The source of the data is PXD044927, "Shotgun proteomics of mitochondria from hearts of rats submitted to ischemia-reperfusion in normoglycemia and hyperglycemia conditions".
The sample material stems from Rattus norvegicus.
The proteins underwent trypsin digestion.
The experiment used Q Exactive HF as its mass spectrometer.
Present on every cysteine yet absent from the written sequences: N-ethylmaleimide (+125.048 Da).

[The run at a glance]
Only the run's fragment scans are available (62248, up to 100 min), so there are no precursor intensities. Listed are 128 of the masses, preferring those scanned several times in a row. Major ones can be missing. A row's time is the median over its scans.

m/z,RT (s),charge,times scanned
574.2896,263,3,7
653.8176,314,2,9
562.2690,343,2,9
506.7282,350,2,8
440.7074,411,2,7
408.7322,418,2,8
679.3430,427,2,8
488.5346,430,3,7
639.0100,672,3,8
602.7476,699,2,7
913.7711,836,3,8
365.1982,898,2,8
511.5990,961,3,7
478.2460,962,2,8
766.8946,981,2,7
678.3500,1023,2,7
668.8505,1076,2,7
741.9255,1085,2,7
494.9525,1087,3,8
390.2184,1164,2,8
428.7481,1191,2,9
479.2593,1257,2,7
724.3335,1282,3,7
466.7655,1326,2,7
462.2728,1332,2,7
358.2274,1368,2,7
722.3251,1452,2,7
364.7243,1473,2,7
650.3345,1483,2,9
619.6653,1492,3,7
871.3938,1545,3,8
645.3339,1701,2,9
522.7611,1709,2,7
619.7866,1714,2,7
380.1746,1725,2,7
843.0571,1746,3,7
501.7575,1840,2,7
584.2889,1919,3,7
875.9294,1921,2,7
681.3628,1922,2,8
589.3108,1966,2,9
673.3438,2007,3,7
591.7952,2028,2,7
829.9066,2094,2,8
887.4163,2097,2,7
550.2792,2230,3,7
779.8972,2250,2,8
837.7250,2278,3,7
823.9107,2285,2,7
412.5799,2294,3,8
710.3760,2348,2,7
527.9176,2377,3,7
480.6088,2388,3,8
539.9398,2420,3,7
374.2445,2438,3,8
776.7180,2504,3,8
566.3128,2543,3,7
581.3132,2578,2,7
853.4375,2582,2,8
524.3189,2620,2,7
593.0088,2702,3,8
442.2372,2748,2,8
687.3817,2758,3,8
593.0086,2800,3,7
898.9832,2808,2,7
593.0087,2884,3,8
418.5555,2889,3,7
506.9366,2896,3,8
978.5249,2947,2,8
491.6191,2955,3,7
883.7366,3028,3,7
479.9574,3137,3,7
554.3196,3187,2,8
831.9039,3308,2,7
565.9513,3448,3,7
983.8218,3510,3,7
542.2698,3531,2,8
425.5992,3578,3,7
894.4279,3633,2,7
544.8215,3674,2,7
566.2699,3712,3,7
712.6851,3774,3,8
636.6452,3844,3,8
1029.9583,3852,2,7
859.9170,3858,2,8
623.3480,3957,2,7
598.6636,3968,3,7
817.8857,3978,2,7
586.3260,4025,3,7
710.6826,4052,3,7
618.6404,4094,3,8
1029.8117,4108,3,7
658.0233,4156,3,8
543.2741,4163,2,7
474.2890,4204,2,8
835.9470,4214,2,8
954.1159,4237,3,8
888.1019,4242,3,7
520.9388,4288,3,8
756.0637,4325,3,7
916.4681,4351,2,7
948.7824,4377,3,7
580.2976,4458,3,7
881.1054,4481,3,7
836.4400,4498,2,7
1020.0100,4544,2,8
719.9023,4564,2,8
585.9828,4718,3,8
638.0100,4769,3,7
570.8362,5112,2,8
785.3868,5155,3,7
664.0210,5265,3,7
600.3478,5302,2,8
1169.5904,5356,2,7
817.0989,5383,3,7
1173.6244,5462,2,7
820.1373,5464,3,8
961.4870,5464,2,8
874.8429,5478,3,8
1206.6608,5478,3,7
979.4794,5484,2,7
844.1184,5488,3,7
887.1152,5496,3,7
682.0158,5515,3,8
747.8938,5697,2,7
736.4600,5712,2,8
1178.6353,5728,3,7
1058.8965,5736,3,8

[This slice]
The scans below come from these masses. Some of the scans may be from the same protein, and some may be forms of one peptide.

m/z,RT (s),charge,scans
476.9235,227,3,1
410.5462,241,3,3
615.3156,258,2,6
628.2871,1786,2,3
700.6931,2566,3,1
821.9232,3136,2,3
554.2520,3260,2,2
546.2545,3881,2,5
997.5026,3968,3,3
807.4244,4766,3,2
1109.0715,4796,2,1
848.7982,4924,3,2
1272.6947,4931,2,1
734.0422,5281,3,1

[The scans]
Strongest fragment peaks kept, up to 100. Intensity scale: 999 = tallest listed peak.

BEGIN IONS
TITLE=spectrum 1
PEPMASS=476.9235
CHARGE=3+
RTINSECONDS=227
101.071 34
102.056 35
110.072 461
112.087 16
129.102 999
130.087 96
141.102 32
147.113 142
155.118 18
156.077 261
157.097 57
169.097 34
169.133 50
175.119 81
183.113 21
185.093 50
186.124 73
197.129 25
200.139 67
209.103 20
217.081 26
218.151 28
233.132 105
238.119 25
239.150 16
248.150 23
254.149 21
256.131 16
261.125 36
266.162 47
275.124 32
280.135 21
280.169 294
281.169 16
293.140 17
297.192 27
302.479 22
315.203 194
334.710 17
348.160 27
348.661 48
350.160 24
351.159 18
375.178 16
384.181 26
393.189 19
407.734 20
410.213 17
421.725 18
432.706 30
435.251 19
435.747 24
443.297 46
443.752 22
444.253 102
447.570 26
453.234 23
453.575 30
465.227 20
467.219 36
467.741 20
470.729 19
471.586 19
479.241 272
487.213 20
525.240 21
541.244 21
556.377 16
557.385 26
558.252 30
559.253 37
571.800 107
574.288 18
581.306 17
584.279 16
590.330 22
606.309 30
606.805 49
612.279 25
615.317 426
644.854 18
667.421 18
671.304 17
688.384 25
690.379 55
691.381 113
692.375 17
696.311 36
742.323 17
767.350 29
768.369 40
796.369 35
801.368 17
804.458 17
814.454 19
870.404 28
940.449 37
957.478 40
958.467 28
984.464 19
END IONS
Rank 1: AKSGKPGEDVRER
Chance of being right: 0.90
Protein: Succinyl-CoA:3-ketoacid coenzyme A transferase 1, mitochondrial (Oxct1, B2GV06)
Assignments: y1+ +R = 175.119, y4++ +VRE = 280.169, y8+ = 957.478, y8++ = 479.241, y10++ +GK = 571.800, y11++ +S = 615.317, b2+ +AK = 200.139, y8-NH3+ = 940.449, y8-NH3++ = 470.729, y11-H2O++ = 606.309, y11-NH3++ = 606.805, b2-NH3+ = 183.113, E immonium = 102.056, R-NH3 immonium = 112.087

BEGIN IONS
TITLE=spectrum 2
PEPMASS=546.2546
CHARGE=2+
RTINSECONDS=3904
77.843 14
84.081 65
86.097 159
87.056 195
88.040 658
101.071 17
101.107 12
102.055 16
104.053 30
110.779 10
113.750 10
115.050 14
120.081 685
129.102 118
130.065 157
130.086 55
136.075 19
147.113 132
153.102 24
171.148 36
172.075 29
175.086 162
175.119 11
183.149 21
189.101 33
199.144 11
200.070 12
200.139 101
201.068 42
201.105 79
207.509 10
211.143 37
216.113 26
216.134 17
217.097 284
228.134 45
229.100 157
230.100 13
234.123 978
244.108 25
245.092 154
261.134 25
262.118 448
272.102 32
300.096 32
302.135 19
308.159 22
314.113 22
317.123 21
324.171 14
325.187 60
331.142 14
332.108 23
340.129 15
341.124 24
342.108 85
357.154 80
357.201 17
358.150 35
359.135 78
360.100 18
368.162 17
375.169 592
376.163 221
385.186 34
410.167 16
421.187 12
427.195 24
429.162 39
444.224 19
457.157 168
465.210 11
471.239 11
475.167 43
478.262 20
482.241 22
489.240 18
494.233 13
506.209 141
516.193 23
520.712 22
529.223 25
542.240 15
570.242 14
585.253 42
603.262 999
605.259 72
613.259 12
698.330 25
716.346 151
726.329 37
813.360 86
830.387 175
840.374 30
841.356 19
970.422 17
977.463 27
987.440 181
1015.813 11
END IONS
Rank 1: NFNLPMCK
Chance of being right: 0.99
Protein: Succinyl-CoA:3-ketoacid coenzyme A transferase 1, mitochondrial (Oxct1, B2GV06)
Assignments: y1+ +K = 147.113, y2+ +C = 375.169, y3+ +M = 506.209, y4+ +P = 603.262, y4++ = 302.135, y5+ +L = 716.346, y6+ +N = 830.387, y7+ +F = 977.463, b2+ +NF = 262.118, b3+ +N = 376.163, b4+ +L = 489.240, y1-H2O+ = 129.102, y1-NH3+ = 130.086, y4-H2O+ = 585.253, y6-NH3+ = 813.360, b2-H2O+ = 244.108, b2-NH3+ = 245.092, b3-H2O+ = 358.150, b3-NH3+ = 359.135, b4-H2O+ = 471.239, a1+ = 87.056, a2+ = 234.123, internal LP-CO = 183.149, internal NL-CO = 200.139, internal PM-CO = 201.105, internal LP = 211.143, internal NL = 228.134, internal PM = 229.100, internal NLP = 325.187, internal PMC = 457.157, internal LPMC = 570.242, K-NH3 immonium = 84.081, L/I immonium = 86.097, K immonium = 101.107, M immonium = 104.053, F immonium = 120.081

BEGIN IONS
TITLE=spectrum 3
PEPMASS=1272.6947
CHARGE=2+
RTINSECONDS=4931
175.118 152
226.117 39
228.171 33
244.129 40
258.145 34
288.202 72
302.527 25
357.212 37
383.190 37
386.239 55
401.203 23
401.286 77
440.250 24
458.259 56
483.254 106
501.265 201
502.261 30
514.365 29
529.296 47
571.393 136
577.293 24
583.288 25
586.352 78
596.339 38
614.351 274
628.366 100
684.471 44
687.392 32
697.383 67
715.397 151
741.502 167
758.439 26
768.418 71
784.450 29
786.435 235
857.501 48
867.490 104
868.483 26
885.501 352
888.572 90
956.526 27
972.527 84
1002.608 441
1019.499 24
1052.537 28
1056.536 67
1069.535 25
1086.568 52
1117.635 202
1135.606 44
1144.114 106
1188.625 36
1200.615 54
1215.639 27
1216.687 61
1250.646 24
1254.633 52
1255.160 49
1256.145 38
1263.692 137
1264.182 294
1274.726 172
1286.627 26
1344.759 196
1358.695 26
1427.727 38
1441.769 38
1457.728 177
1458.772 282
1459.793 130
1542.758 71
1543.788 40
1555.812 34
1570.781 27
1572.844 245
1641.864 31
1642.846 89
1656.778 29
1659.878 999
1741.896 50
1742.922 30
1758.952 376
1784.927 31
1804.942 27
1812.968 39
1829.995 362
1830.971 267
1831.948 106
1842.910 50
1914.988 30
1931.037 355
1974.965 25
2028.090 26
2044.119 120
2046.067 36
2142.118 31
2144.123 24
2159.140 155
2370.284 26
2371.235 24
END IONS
Rank 1: TGVKDLTAVSNNAGVDNFGLGLLLR
Chance of being right: 0.99
Protein: Succinyl-CoA:3-ketoacid coenzyme A transferase 1, mitochondrial (Oxct1, B2GV06)
Assignments: y1+ +R = 175.118, y2+ +L = 288.202, y3+ +L = 401.286, y4+ +L = 514.365, y5+ +G = 571.393, y6+ +L = 684.471, y7+ +G = 741.502, y8+ +F = 888.572, y9+ +N = 1002.608, y10+ +D = 1117.635, y11+ +V = 1216.687, y13+ +AG = 1344.759, y15+ +NN = 1572.844, y16+ +S = 1659.878, y17+ +V = 1758.952, y18+ +A = 1829.995, y19+ +T = 1931.037, y20+ +L = 2044.119, y21+ +D = 2159.140, y22++ +K = 1144.114, b3+ +TGV = 258.145, b4+ +K = 386.239, b5+ +D = 501.265, b6+ +L = 614.351, b7+ +T = 715.397, b8+ +A = 786.435, b9+ +V = 885.501, b10+ +S = 972.527, b11+ +N = 1086.568, b12+ +N = 1200.615, b15+ +AGV = 1427.727, b16+ +D = 1542.758, b22+ = 2144.123, b24+ +LL = 2370.284, y12-H2O++ = 628.366, y14-NH3+ = 1441.769, y15-NH3+ = 1555.812, y16-H2O+ = 1641.864, y16-NH3+ = 1642.846, y17-NH3+ = 1741.896, y18-NH3+ = 1812.968, y21-NH3+ = 2142.118, y22-NH3++ = 1135.606, b5-H2O+ = 483.254, b6-H2O+ = 596.339, b7-H2O+ = 697.383, b8-H2O+ = 768.418, b9-H2O+ = 867.490, b9-NH3+ = 868.483, b11-NH3+ = 1069.535, b13-NH3+ = 1254.633, b19-H2O+ = 1842.910, a6+ = 586.352, a8+ = 758.439, a9+ = 857.501, parent-H2O++ = 1263.692, parent-NH3++ = 1264.182, internal VK = 228.171, internal KD = 244.129, internal KDL = 357.212, internal DLTA = 401.203, internal KDLT = 458.259

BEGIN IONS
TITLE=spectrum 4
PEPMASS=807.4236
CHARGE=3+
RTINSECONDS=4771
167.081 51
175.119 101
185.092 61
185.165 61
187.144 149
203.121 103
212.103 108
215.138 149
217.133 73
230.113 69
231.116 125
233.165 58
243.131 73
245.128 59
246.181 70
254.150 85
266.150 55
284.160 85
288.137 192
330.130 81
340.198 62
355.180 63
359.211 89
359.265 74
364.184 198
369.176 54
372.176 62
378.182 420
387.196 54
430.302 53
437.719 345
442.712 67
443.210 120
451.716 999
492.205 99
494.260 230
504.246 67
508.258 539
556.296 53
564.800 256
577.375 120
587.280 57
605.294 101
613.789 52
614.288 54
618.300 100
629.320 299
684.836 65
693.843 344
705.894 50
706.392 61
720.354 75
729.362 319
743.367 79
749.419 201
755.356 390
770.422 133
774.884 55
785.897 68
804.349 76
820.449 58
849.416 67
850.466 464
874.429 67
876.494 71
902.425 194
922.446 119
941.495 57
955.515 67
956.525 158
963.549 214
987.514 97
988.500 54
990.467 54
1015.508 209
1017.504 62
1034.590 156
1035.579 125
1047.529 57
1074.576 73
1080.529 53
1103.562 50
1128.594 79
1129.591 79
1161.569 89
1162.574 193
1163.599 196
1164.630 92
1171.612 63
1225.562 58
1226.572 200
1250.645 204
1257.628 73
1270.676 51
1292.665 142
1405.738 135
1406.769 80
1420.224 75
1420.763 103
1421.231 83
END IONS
Rank 1: EFRGQHFILEEAITGDFALVK
Chance of being right: 0.98
Protein: Succinyl-CoA:3-ketoacid coenzyme A transferase 1, mitochondrial (Oxct1, B2GV06)
Assignments: y2+ +VK = 246.181, y3+ +L = 359.265, y4+ +A = 430.302, y5+ +F = 577.375, y7+ +GD = 749.419, y8+ +T = 850.466, y9+ +I = 963.549, y10+ +A = 1034.590, y12+ +EE = 1292.665, b5+ = 618.300, b6+ +H = 755.356, b6++ = 378.182, b7+ +F = 902.425, b7++ = 451.716, b8+ +I = 1015.508, b8++ = 508.258, b9+ +L = 1128.594, b9++ = 564.800, b10+ +E = 1257.628, b10++ = 629.320, b11++ +E = 693.843, b12++ +A = 729.362, b13++ +I = 785.897, b16++ +TGD = 922.446, b6-H2O++ = 369.176, b7-H2O++ = 442.712, b11-H2O++ = 684.836, b12-H2O++ = 720.354, a7+ = 874.429, a8+ = 987.514, internal IT-CO = 187.144, internal IT = 215.138, internal LE = 243.131, internal EEA = 330.130, internal LEE = 372.176, internal LEEA = 443.210, b9+ 13C = 1129.591

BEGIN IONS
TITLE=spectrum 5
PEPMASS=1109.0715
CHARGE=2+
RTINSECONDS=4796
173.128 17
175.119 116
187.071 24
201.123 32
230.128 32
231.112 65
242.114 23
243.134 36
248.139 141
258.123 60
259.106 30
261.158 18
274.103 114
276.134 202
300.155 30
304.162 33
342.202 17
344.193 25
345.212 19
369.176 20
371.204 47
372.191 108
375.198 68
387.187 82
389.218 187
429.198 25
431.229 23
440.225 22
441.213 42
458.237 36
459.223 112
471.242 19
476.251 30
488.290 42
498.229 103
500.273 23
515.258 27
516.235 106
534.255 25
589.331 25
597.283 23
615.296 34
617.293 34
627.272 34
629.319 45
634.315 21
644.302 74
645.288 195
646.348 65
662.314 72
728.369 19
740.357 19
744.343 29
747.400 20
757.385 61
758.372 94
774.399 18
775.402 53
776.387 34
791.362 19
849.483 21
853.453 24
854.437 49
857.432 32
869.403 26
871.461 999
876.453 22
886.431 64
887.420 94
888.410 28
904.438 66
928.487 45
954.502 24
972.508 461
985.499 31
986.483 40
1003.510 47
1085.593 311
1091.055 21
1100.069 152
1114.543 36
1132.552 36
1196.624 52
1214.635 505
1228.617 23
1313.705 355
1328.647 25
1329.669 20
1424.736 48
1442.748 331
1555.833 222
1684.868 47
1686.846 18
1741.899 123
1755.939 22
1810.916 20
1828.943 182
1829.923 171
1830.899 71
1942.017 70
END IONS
Rank 1: QFLSGELEVELTPQGTLAER
Chance of being right: 0.99
Protein: Succinyl-CoA:3-ketoacid coenzyme A transferase 1, mitochondrial (Oxct1, B2GV06)
Assignments: y1+ +R = 175.119, y2+ +E = 304.162, y3+ +A = 375.198, y5+ +TL = 589.331, y6+ +G = 646.348, y8+ +PQ = 871.461, y9+ +T = 972.508, y10+ +L = 1085.593, y11+ +E = 1214.635, y12+ +V = 1313.705, y13+ +E = 1442.748, y14+ +L = 1555.833, y15+ +E = 1684.868, y16+ +G = 1741.899, y17+ +S = 1828.943, y18+ +L = 1942.017, b2+ +QF = 276.134, b3+ +L = 389.218, b4+ +S = 476.251, b6+ +GE = 662.314, b7+ +L = 775.402, b8+ +E = 904.438, b9+ +V = 1003.510, b10+ +E = 1132.552, y6-NH3+ = 629.319, y8-H2O+ = 853.453, y8-NH3+ = 854.437, y9-H2O+ = 954.502, y11-H2O+ = 1196.624, y13-H2O+ = 1424.736, y17-H2O+ = 1810.916, b2-H2O+ = 258.123, b2-NH3+ = 259.106, b3-H2O+ = 371.204, b3-NH3+ = 372.191, b4-H2O+ = 458.237, b4-NH3+ = 459.223, b5-H2O+ = 515.258, b6-H2O+ = 644.302, b6-NH3+ = 645.288, b7-H2O+ = 757.385, b7-NH3+ = 758.372, b8-H2O+ = 886.431, b8-NH3+ = 887.420, b9-H2O+ = 985.499, b9-NH3+ = 986.483, b10-H2O+ = 1114.543, b11-NH3+ = 1228.617, b12-NH3+ = 1329.669, a2+ = 248.139, a6+ = 634.315, a7+ = 747.400, parent-H2O++ = 1100.069, internal LS-CO = 173.128, internal GE = 187.071, internal LS = 201.123, internal EL = 243.134, internal FL = 261.158, internal SGE = 274.103, internal GEL = 300.155, internal LEV = 342.202, internal LSGE = 387.187, internal GELE = 429.198, internal ELEV = 471.242

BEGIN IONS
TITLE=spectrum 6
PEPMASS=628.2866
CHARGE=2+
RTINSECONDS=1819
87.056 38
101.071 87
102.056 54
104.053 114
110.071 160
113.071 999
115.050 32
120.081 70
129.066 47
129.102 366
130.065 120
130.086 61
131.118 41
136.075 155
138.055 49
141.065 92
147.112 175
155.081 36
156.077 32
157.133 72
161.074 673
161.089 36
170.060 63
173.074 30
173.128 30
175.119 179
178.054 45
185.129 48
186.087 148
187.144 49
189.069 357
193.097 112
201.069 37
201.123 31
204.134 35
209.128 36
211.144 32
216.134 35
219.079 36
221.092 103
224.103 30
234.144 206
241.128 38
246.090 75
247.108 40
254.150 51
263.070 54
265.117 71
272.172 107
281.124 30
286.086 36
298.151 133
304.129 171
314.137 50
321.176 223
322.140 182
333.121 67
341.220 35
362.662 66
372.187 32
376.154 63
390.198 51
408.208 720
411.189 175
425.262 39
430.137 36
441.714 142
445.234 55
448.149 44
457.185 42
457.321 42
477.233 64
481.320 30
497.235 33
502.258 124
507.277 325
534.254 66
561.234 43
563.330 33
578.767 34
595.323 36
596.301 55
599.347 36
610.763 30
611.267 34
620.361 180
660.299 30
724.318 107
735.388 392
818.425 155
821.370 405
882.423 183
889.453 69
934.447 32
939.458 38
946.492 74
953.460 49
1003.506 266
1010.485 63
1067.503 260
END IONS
Rank 1: GMGGAM(+15.99)DLVSSSK
Chance of being right: 0.99
Protein: Succinyl-CoA:3-ketoacid coenzyme A transferase 1, mitochondrial (Oxct1, B2GV06)
Assignments: y1+ +K = 147.112, y2+ +S = 234.144, y3+ +S = 321.176, y4+ +S = 408.208, y5+ +V = 507.277, y6+ +L = 620.361, y7+ +D = 735.388, y8+ +M(+15.99) = 882.423, y8++ = 441.714, y9+ +A = 953.460, y9++ = 477.233, y10+ +G = 1010.485, y11+ +G = 1067.503, y11++ = 534.254, b2+ +GM = 189.069, b3+ +G = 246.090, y1-H2O+ = 129.102, y1-NH3+ = 130.086, y2-H2O+ = 216.134, y4-H2O+ = 390.198, y8-CH4SO+ = 818.425, y9-CH4SO++ = 445.234, y10-NH3++ = 497.235, y11-CH4SO+ = 1003.506, y11-CH4SO++ = 502.258, b6-CH4SO+ = 457.185, a2+ = 161.074, internal GGA = 186.087, internal GGAM(+15.99) = 333.121, internal M(+15.99)DL = 376.154, M immonium = 104.053

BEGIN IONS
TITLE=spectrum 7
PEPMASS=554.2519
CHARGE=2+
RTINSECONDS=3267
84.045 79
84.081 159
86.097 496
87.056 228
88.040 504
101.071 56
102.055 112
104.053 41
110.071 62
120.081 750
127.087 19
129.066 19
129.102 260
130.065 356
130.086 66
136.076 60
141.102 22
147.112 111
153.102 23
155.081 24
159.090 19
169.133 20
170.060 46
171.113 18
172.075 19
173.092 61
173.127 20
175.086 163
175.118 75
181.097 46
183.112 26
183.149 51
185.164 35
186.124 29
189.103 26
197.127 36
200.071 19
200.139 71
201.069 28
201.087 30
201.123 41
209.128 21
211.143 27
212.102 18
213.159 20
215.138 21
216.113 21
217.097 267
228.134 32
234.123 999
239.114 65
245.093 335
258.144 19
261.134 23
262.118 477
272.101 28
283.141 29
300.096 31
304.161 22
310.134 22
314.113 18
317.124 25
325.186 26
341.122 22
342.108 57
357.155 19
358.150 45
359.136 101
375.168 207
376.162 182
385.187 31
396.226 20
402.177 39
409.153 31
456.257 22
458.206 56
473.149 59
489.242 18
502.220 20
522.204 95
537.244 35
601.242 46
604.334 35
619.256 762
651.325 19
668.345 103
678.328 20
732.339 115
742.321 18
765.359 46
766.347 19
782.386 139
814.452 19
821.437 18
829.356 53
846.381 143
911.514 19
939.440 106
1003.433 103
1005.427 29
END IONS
Against scan 2, the neutral mass is about 15.99 Da heavier. Shared peaks include scan 2's b2+, b3+, b4+, y1+ and y2+. Shifted by that mass, divided by the ion's charge: scan 2's y3+ to 522.204, y4+ to 619.256, y4++ to 310.134, y5+ to 732.339, y6+ to 846.381.
Rank 1: NFNLPM(+15.99)CK
Chance of being right: 0.99
Protein: Succinyl-CoA:3-ketoacid coenzyme A transferase 1, mitochondrial (Oxct1, B2GV06)
Assignments: y1+ +K = 147.112, y2+ +C = 375.168, y3+ +M(+15.99) = 522.204, y4+ +P = 619.256, y4++ = 310.134, y5+ +L = 732.339, y6+ +N = 846.381, b2+ +NF = 262.118, b3+ +N = 376.162, b4+ +L = 489.242, y1-H2O+ = 129.102, y1-NH3+ = 130.086, y3-CH4SO+ = 458.206, y4-H2O+ = 601.242, y5-CH4SO+ = 668.345, y6-CH4SO+ = 782.386, y6-NH3+ = 829.356, b2-NH3+ = 245.093, b3-H2O+ = 358.150, b3-NH3+ = 359.136, a1+ = 87.056, a2+ = 234.123, internal LP-CO = 183.149, internal NL-CO = 200.139, internal LP = 211.143, internal NL = 228.134, internal NLP = 325.186, internal PM(+15.99)C = 473.149, K-NH3 immonium = 84.081, L/I immonium = 86.097, M immonium = 104.053, F immonium = 120.081

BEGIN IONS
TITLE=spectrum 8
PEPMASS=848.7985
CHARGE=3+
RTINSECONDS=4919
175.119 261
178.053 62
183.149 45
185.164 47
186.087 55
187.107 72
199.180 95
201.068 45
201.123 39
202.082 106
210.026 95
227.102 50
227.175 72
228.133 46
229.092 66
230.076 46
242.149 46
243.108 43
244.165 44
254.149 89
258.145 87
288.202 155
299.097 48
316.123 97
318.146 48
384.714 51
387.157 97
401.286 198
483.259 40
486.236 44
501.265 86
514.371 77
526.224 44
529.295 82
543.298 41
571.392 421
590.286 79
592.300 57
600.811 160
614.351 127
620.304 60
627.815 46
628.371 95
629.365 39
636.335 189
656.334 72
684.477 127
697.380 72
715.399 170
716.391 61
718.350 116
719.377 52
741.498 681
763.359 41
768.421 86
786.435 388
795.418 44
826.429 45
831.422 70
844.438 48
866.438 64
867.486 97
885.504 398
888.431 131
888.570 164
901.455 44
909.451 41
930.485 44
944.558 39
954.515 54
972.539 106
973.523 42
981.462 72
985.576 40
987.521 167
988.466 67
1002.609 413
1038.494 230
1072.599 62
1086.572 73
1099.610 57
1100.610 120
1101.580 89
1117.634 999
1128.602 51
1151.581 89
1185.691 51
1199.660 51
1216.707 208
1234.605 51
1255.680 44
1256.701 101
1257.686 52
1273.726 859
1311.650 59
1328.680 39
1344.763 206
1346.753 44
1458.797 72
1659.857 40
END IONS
The same neutral mass as scan 3, at another charge and at about the same time. Shared peaks include scan 3's y5+, y6+, y7+, y8+, y9+, y10+, y11+ and y13+.
Rank 1: TGVKDLTAVSNNAGVDNFGLGLLLR
Chance of being right: 0.99
Protein: Succinyl-CoA:3-ketoacid coenzyme A transferase 1, mitochondrial (Oxct1, B2GV06)
Assignments: y1+ +R = 175.119, y2+ +L = 288.202, y3+ +L = 401.286, y4+ +L = 514.371, y5+ +G = 571.392, y6+ +L = 684.477, y7+ +G = 741.498, y8+ +F = 888.570, y9+ +N = 1002.609, y10+ +D = 1117.634, y11+ +V = 1216.707, y12+ +G = 1273.726, y13+ +A = 1344.763, y14+ +N = 1458.797, b3+ +TGV = 258.145, b5+ +KD = 501.265, b6+ +L = 614.351, b7+ +T = 715.399, b8+ +A = 786.435, b9+ +V = 885.504, b10+ +S = 972.539, b11+ +N = 1086.572, b12++ +N = 600.811, b13++ +A = 636.335, b14+ +G = 1328.680, y9-NH3+ = 985.576, y10-NH3+ = 1100.610, y12-NH3+ = 1256.701, b5-H2O+ = 483.259, b7-H2O+ = 697.380, b8-H2O+ = 768.421, b8-H2O++ = 384.714, b9-H2O+ = 867.486, b10-H2O+ = 954.515, b12-NH3++ = 592.300, b13-NH3++ = 627.815, b14-NH3+ = 1311.650, b14-NH3++ = 656.334, internal NA = 186.087, internal VS = 187.107, internal LL-CO = 199.180, internal SN = 202.082, internal LL = 227.175, internal AGV = 228.133, internal NN = 229.092, internal DN = 230.076, internal NAG = 243.108, internal SNN = 316.123

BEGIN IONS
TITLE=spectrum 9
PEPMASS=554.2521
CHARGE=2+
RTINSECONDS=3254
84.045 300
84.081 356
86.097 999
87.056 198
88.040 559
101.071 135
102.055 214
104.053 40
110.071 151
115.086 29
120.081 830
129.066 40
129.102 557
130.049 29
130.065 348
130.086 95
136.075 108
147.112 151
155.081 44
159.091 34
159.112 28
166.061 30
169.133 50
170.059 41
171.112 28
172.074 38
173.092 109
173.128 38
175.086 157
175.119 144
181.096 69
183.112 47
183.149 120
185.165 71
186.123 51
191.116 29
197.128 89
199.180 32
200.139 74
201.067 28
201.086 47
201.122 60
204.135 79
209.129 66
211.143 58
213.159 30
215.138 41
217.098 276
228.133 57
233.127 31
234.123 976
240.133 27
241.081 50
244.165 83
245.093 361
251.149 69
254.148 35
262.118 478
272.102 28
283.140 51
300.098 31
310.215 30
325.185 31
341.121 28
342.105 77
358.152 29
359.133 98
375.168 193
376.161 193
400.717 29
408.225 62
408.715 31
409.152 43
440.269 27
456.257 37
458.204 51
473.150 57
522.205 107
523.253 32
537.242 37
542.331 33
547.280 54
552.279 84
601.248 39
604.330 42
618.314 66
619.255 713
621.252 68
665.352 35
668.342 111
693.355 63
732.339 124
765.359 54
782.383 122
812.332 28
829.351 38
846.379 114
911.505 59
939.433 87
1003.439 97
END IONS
The same precursor as scan 7 and at about the same time. Recurring here: that scan's b2+, b3+, y1+, y2+, y3+, y4+, y5+ and y6+.
Rank 1: NFNLPM(+15.99)CK
Chance of being right: 0.99
Protein: Succinyl-CoA:3-ketoacid coenzyme A transferase 1, mitochondrial (Oxct1, B2GV06)
Assignments: y1+ +K = 147.112, y2+ +C = 375.168, y3+ +M(+15.99) = 522.205, y4+ +P = 619.255, y5+ +L = 732.339, y6+ +N = 846.379, b2+ +NF = 262.118, b3+ +N = 376.161, y1-H2O+ = 129.102, y1-NH3+ = 130.086, y3-CH4SO+ = 458.204, y4-H2O+ = 601.248, y5-CH4SO+ = 668.342, y6-CH4SO+ = 782.383, y6-NH3+ = 829.351, b2-NH3+ = 245.093, b3-H2O+ = 358.152, b3-NH3+ = 359.133, a1+ = 87.056, a2+ = 234.123, internal LP-CO = 183.149, internal NL-CO = 200.139, internal LP = 211.143, internal NL = 228.133, internal NLP = 325.185, internal PM(+15.99)C = 473.150, K-NH3 immonium = 84.081, L/I immonium = 86.097, M immonium = 104.053, F immonium = 120.081

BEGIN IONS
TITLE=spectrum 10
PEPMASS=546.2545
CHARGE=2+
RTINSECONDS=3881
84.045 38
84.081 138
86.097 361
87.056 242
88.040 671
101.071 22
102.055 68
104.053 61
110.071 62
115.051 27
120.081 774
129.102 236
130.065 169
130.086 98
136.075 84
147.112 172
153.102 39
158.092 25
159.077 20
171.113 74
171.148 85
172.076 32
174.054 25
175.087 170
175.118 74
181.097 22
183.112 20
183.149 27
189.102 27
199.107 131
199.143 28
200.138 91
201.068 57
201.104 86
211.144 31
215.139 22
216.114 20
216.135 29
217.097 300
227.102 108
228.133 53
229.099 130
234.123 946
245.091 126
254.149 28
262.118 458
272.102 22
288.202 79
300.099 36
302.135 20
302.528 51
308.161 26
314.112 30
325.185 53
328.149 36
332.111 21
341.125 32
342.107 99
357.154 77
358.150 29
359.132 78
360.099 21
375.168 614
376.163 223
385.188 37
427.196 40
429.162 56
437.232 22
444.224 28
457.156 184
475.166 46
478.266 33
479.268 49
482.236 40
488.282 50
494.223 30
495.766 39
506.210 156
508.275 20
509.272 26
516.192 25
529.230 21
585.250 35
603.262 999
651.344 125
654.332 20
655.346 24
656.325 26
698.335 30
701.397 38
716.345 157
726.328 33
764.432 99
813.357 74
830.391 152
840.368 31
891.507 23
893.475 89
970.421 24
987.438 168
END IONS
The same precursor as scan 2 and at about the same time. Shared peaks include that scan's b3+, y1+, y2+, y3+, y4+, y4++, y5+ and y6+.
Rank 1: NFNLPMCK
Chance of being right: 0.99
Protein: Succinyl-CoA:3-ketoacid coenzyme A transferase 1, mitochondrial (Oxct1, B2GV06)
Assignments: y1+ +K = 147.112, y2+ +C = 375.168, y3+ +M = 506.210, y4+ +P = 603.262, y4++ = 302.135, y5+ +L = 716.345, y6+ +N = 830.391, b2+ +NF = 262.118, b3+ +N = 376.163, y1-H2O+ = 129.102, y1-NH3+ = 130.086, y4-H2O+ = 585.250, y6-NH3+ = 813.357, b2-NH3+ = 245.091, b3-H2O+ = 358.150, b3-NH3+ = 359.132, a1+ = 87.056, a2+ = 234.123, internal LP-CO = 183.149, internal NL-CO = 200.138, internal PM-CO = 201.104, internal LP = 211.144, internal NL = 228.133, internal PM = 229.099, internal NLP = 325.185, internal PMC = 457.156, K-NH3 immonium = 84.081, L/I immonium = 86.097, M immonium = 104.053, F immonium = 120.081

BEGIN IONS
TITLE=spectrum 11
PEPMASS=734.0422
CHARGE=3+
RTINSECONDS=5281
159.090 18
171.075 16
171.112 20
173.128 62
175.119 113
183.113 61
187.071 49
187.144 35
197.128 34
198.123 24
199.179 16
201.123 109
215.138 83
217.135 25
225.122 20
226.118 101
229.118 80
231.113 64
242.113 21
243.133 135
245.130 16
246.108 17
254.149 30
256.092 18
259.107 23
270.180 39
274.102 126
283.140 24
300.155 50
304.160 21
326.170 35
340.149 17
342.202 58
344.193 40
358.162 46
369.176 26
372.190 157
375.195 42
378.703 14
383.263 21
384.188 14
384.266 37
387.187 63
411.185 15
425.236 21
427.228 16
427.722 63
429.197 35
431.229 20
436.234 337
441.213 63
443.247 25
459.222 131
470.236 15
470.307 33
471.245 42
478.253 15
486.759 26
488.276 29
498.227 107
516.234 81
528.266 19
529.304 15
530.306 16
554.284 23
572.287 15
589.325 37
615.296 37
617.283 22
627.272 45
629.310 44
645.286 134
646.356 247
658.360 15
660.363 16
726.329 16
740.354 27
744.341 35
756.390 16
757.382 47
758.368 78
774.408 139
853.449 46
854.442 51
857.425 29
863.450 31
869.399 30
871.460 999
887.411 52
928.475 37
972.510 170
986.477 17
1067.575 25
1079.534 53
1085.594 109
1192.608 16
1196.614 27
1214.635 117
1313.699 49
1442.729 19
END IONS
Against scan 5, the neutral mass is about 17.02 Da lighter. Recurring here: that scan's y5+, y6+, y8+, y9+, y10+, y11+, y12+ and y13+. Shifted by that mass: that scan's b2+ to 259.107, b3+ to 372.190, b4+ to 459.222, b6+ to 645.286, b7+ to 758.368.
Rank 1: (-17.03)-QFLSGELEVELTPQGTLAER
Chance of being right: 0.99
Protein: Succinyl-CoA:3-ketoacid coenzyme A transferase 1, mitochondrial (Oxct1, B2GV06)
Assignments: y1+ +R = 175.119, y2+ +E = 304.160, y3+ +A = 375.195, y4+ +L = 488.276, y5+ +T = 589.325, y6+ +G = 646.356, y7+ +Q = 774.408, y8+ +P = 871.460, y8++ = 436.234, y9+ +T = 972.510, y9++ = 486.759, y10+ +L = 1085.594, y11+ +E = 1214.635, y12+ +V = 1313.699, y13+ +E = 1442.729, b2+ +(-17.03)-QF = 259.107, b3+ +L = 372.190, b4+ +S = 459.222, b6+ +GE = 645.286, b7+ +L = 758.368, b8+ +E = 887.411, b9+ +V = 986.477, y7-H2O+ = 756.390, y7-NH3+ = 757.382, y7-H2O++ = 378.703, y8-H2O+ = 853.449, y8-NH3+ = 854.442, y8-H2O++ = 427.228, y8-NH3++ = 427.722, y10-H2O+ = 1067.575, y11-H2O+ = 1196.614, b4-H2O+ = 441.213, b5-H2O+ = 498.227, b6-H2O+ = 627.272, b7-H2O+ = 740.354, b8-H2O+ = 869.399, a2+ = 231.113, a3+ = 344.193, a4+ = 431.229, internal LS-CO = 173.128, internal LS-H2O = 183.113, internal GE = 187.071, internal LT-CO = 187.144, internal LT-H2O = 197.128, internal PQ-CO = 198.123, internal LS = 201.123, internal LT = 215.138, internal EL-H2O = 225.122, internal PQ = 226.118, internal EV = 229.118, internal EL = 243.133, internal SGE-H2O = 256.092, internal SGE = 274.102, internal PQG = 283.140, internal GEL = 300.155, internal EVE-H2O = 340.149, internal LEV = 342.202, internal EVE = 358.162, internal TPQG = 384.188, internal LSGE = 387.187, internal GELE = 429.197, internal VELT = 443.247, internal ELEV = 471.245

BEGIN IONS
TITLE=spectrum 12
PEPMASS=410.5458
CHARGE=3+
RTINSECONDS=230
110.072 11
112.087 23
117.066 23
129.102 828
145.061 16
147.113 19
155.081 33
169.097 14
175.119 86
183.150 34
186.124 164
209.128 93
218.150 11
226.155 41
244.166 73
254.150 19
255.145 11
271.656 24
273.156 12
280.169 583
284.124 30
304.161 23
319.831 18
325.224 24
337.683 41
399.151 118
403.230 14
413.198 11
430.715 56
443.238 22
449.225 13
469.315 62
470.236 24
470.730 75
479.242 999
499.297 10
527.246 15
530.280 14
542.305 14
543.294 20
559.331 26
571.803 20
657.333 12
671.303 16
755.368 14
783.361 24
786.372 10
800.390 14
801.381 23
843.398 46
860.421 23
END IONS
Compared with scan 1, the neutral mass is about 199.13 Da lighter. The peaks in common include that scan's y1+, y4++, y8++ and y10++.
Rank 1: SGKPGEDVRER
Chance of being right: 0.99
Protein: Succinyl-CoA:3-ketoacid coenzyme A transferase 1, mitochondrial (Oxct1, B2GV06)
Assignments: y1+ +R = 175.119, y2+ +E = 304.161, y4+ +VR = 559.331, y4++ = 280.169, y5++ +D = 337.683, y7+ +GE = 860.421, y7++ = 430.715, y8++ +P = 479.242, y8+++ = 319.831, y9++ +K = 543.294, y10++ +G = 571.803, b2+ +SG = 145.061, b3+ +K = 273.156, b7+ = 671.303, y3-NH3+ = 443.238, y4-NH3+ = 542.305, y4-NH3++ = 271.656, y5-NH3+ = 657.333, y6-NH3+ = 786.372, y7-NH3+ = 843.398, y8-H2O++ = 470.236, y8-NH3++ = 470.730, b3-H2O+ = 255.145, a2+ = 117.066, internal PG = 155.081, internal GK = 186.124, internal KP = 226.155, internal PGE = 284.124, internal PGED = 399.151, R-NH3 immonium = 112.087

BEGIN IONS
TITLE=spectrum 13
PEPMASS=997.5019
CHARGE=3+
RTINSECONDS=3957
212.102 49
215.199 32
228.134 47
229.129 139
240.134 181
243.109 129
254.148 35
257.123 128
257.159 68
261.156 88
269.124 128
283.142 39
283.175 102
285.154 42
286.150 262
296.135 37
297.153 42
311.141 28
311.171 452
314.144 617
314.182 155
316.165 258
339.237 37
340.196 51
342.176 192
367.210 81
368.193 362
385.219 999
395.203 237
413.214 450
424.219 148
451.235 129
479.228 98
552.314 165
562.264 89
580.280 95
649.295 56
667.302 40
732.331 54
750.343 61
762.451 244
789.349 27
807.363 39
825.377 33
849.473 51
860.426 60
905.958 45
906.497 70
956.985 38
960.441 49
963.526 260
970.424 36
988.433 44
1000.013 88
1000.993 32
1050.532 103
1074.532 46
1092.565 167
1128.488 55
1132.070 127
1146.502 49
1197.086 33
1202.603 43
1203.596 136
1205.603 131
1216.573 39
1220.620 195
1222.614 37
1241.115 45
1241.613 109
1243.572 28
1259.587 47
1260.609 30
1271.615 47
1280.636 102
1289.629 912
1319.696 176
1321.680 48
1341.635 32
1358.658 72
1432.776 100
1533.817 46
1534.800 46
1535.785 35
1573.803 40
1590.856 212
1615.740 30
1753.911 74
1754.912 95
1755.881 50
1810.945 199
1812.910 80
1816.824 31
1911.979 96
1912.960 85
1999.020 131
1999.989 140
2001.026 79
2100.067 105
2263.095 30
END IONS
Rank 1: AGGAGVPAFYTSTGYGTLVQEGGSPIKYNK
Chance of being right: 0.99
Protein: Succinyl-CoA:3-ketoacid coenzyme A transferase 1, mitochondrial (Oxct1, B2GV06)
Assignments: y2+ +NK = 261.156, y3+ +Y = 424.219, y4+ +K = 552.314, y6+ +PI = 762.451, y7+ +S = 849.473, y8+ +G = 906.497, y9+ +G = 963.526, y10+ +E = 1092.565, y11+ +Q = 1220.620, y12+ +V = 1319.696, y13+ +L = 1432.776, y14+ +T = 1533.817, y15+ +G = 1590.856, y16+ +Y = 1753.911, y17+ +G = 1810.945, y17++ = 905.958, y18+ +T = 1911.979, y19+ +S = 1999.020, y19++ = 1000.013, y20+ +T = 2100.067, y20++ = 1050.532, y21+ +Y = 2263.095, y21++ = 1132.070, y22++ +F = 1205.603, y23++ +A = 1241.115, y24++ +P = 1289.629, b4+ = 257.123, b5+ +G = 314.144, b6+ +V = 413.214, y11-H2O+ = 1202.603, y11-NH3+ = 1203.596, y15-NH3+ = 1573.803, y22-NH3++ = 1197.086, y24-H2O++ = 1280.636, y26-H2O++ = 1358.658, b5-H2O+ = 296.135, b6-H2O+ = 395.203, a4+ = 229.129, a5+ = 286.150, a6+ = 385.219, internal VQ = 228.134, internal GGAG = 243.109, internal GVP = 254.148, internal FY-CO = 283.142, internal GAGV = 285.154, internal FY = 311.141, internal PAF = 316.165, internal PIK = 339.237, internal PAFY = 479.228, internal PAFYT = 580.280, y23++ 13C = 1241.613, y16+ 13C = 1754.912

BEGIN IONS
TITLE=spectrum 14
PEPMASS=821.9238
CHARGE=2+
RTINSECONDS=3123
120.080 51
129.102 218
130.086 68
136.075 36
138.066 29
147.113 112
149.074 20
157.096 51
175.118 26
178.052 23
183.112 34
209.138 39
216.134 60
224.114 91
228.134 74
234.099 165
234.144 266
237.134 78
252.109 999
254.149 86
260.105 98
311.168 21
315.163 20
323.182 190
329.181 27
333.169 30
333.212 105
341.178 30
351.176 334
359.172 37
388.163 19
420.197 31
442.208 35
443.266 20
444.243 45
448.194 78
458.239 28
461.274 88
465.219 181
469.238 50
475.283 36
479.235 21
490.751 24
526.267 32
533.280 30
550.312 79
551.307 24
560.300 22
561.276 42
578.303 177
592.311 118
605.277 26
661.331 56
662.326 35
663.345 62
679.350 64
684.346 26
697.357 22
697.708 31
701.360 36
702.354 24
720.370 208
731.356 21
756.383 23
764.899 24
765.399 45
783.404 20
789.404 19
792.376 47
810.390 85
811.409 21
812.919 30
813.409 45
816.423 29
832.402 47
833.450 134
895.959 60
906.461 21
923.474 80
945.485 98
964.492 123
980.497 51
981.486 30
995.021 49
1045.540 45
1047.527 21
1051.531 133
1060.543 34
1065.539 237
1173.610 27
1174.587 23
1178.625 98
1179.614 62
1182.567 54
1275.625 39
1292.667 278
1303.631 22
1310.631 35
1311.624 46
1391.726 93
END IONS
Rank 1: GGHVNLTMLGAMQVSK
Chance of being right: 0.99
Protein: Succinyl-CoA:3-ketoacid coenzyme A transferase 1, mitochondrial (Oxct1, B2GV06)
Assignments: y1+ +K = 147.113, y2+ +S = 234.144, y3+ +V = 333.212, y4+ +Q = 461.274, y5+ +M = 592.311, y6+ +A = 663.345, y7+ +G = 720.370, y8+ +L = 833.450, y9+ +M = 964.492, y10+ +T = 1065.539, y11+ +L = 1178.625, y12+ +N = 1292.667, y13+ +V = 1391.726, y14++ +H = 764.899, b3+ +GGH = 252.109, b4+ +V = 351.176, b5+ +N = 465.219, b6+ +L = 578.303, b7+ +T = 679.350, b8+ +M = 810.390, b9+ +L = 923.474, b10+ +G = 980.497, b10++ = 490.751, b11+ +A = 1051.531, b11++ = 526.267, b12+ +M = 1182.567, b13+ +Q = 1310.631, y1-H2O+ = 129.102, y1-NH3+ = 130.086, y2-H2O+ = 216.134, y4-NH3+ = 444.243, y7-H2O+ = 702.354, y8-NH3+ = 816.423, y10-H2O+ = 1047.527, y14-NH3++ = 756.383, b3-H2O+ = 234.099, b4-H2O+ = 333.169, b5-NH3+ = 448.194, b6-NH3+ = 561.276, b7-NH3+ = 662.326, b8-H2O+ = 792.376, a3+ = 224.114, a4+ = 323.182, parent-H2O++ = 812.919, parent-NH3++ = 813.409, internal HV-CO = 209.138, internal NL = 228.134, internal HV = 237.134, internal MQ = 260.105, internal NLT-H2O = 311.168, internal QVS = 315.163, internal NLT = 329.181, internal MQV = 359.172, internal GAMQ = 388.163, b13+ 13C = 1311.624

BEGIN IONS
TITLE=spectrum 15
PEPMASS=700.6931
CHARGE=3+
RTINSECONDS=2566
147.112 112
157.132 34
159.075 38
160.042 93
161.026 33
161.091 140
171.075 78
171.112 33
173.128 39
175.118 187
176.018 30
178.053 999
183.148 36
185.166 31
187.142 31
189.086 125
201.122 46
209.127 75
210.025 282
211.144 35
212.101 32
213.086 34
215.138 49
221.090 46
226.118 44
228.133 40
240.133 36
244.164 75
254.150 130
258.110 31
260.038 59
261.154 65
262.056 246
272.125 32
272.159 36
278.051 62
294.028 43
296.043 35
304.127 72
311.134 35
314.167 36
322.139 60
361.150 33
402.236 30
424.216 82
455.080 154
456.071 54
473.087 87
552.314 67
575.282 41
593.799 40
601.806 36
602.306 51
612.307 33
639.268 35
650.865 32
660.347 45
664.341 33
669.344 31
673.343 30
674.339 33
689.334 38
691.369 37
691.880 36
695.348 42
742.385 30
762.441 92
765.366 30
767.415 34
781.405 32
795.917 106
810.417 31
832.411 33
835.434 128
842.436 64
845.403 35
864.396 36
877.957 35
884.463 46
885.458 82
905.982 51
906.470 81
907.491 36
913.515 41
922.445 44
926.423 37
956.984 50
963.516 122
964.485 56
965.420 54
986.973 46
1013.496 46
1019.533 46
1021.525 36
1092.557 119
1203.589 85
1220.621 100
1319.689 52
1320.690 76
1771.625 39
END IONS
Compared with scan 13, this peptide measures about 890.43 Da lighter. Recurring here: scan 13's y2+, y3+, y4+, y6+, y9+, y10+, y11+ and y12+. Shifted by that mass, divided by the ion's charge: that scan's y23++ to 795.917 (y15++ here).
Rank 1: TSTGYGTLVQEGGSPIKYNK
Chance of being right: 0.99
Protein: Succinyl-CoA:3-ketoacid coenzyme A transferase 1, mitochondrial (Oxct1, B2GV06)
Assignments: y1+ +K = 147.112, y2+ +N = 261.154, y3+ +Y = 424.216, y4+ +K = 552.314, y6+ +PI = 762.441, y9+ +GGS = 963.516, y10+ +E = 1092.557, y11+ +Q = 1220.621, y12+ +V = 1319.689, y12++ = 660.347, y14++ +TL = 767.415, y15++ +G = 795.917, b2+ +TS = 189.086, y11-NH3+ = 1203.589, y11-H2O++ = 601.806, y11-NH3++ = 602.306, b2-H2O+ = 171.075, b3-H2O+ = 272.125, a2+ = 161.091, internal GTL-H2O = 254.150, internal GTL = 272.159, internal TGY-H2O = 304.127, internal TGY = 322.139, y12+ 13C = 1320.690

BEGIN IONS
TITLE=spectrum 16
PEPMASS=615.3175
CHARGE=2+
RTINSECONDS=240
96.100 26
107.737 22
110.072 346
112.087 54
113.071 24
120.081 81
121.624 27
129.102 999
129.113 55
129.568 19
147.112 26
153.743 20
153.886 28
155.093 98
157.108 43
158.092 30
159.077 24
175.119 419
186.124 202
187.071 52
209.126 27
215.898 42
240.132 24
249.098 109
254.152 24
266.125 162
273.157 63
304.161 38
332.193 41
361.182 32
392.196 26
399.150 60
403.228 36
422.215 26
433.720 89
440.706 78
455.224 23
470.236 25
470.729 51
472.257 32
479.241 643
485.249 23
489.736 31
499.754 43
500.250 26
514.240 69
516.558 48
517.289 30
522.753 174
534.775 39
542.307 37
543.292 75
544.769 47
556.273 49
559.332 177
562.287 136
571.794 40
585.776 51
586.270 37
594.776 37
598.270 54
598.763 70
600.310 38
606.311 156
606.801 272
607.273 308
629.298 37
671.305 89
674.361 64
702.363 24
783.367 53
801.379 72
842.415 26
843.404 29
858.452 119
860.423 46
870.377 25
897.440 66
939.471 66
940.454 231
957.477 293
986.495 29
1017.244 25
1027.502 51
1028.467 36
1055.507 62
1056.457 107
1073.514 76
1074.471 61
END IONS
The same neutral mass as scan 12, in a different charge state and at about the same time. Shared peaks include scan 12's b7+, y1+, y2+, y4+, y7+, y8++, y9++ and y10++.
Rank 1: SGKPGEDVRER
Chance of being right: 0.98
Protein: Succinyl-CoA:3-ketoacid coenzyme A transferase 1, mitochondrial (Oxct1, B2GV06)
Assignments: y1+ +R = 175.119, y2+ +E = 304.161, y4+ +VR = 559.332, y5+ +D = 674.361, y7+ +GE = 860.423, y8+ +P = 957.477, y8++ = 479.241, y9++ +K = 543.292, y10++ +G = 571.794, b3+ +SGK = 273.157, b6+ +PGE = 556.273, b7+ +D = 671.305, b10+ +VRE = 1055.507, y1-H2O+ = 157.108, y1-NH3+ = 158.092, y4-NH3+ = 542.307, y7-H2O+ = 842.415, y7-NH3+ = 843.404, y8-H2O+ = 939.471, y8-NH3+ = 940.454, y8-H2O++ = 470.236, y8-NH3++ = 470.729, y9-NH3++ = 534.775, b9-NH3++ = 455.224, parent-H2O++ = 606.311, parent-NH3++ = 606.801, internal PGED = 399.150, internal EDVR = 500.250, R-NH3 immonium = 112.087, R immonium = 129.113

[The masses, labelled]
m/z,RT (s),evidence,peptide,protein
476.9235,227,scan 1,AKSGKPGEDVRER,Oxct1
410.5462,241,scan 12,SGKPGEDVRER,Oxct1
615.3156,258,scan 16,SGKPGEDVRER,Oxct1
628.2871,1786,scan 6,GMGGAM(+15.99)DLVSSSK,Oxct1
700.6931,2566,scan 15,TSTGYGTLVQEGGSPIKYNK,Oxct1
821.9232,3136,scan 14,GGHVNLTMLGAMQVSK,Oxct1
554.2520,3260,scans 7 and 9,NFNLPM(+15.99)CK,Oxct1
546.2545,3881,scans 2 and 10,NFNLPMCK,Oxct1
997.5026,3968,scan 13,AGGAGVPAFYTSTGYGTLVQEGGSPIKYNK,Oxct1
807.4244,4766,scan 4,EFRGQHFILEEAITGDFALVK,Oxct1
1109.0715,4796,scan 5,QFLSGELEVELTPQGTLAER,Oxct1
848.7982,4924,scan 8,TGVKDLTAVSNNAGVDNFGLGLLLR,Oxct1
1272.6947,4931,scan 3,TGVKDLTAVSNNAGVDNFGLGLLLR,Oxct1
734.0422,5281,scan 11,(-17.03)-QFLSGELEVELTPQGTLAER,Oxct1

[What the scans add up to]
- Scans 1, 2, 3, 4, 5, 6, 7, 8, 9, 10, 11, 12, 13, 14, 15 and 16: 10 peptides of Succinyl-CoA:3-ketoacid coenzyme A transferase 1, mitochondrial (Oxct1, B2GV06). These scans cover residues 80-104, 125-144, 147-176, 191-211, 229-236, 292-304, 391-406 and 422-434 of its 520 residues.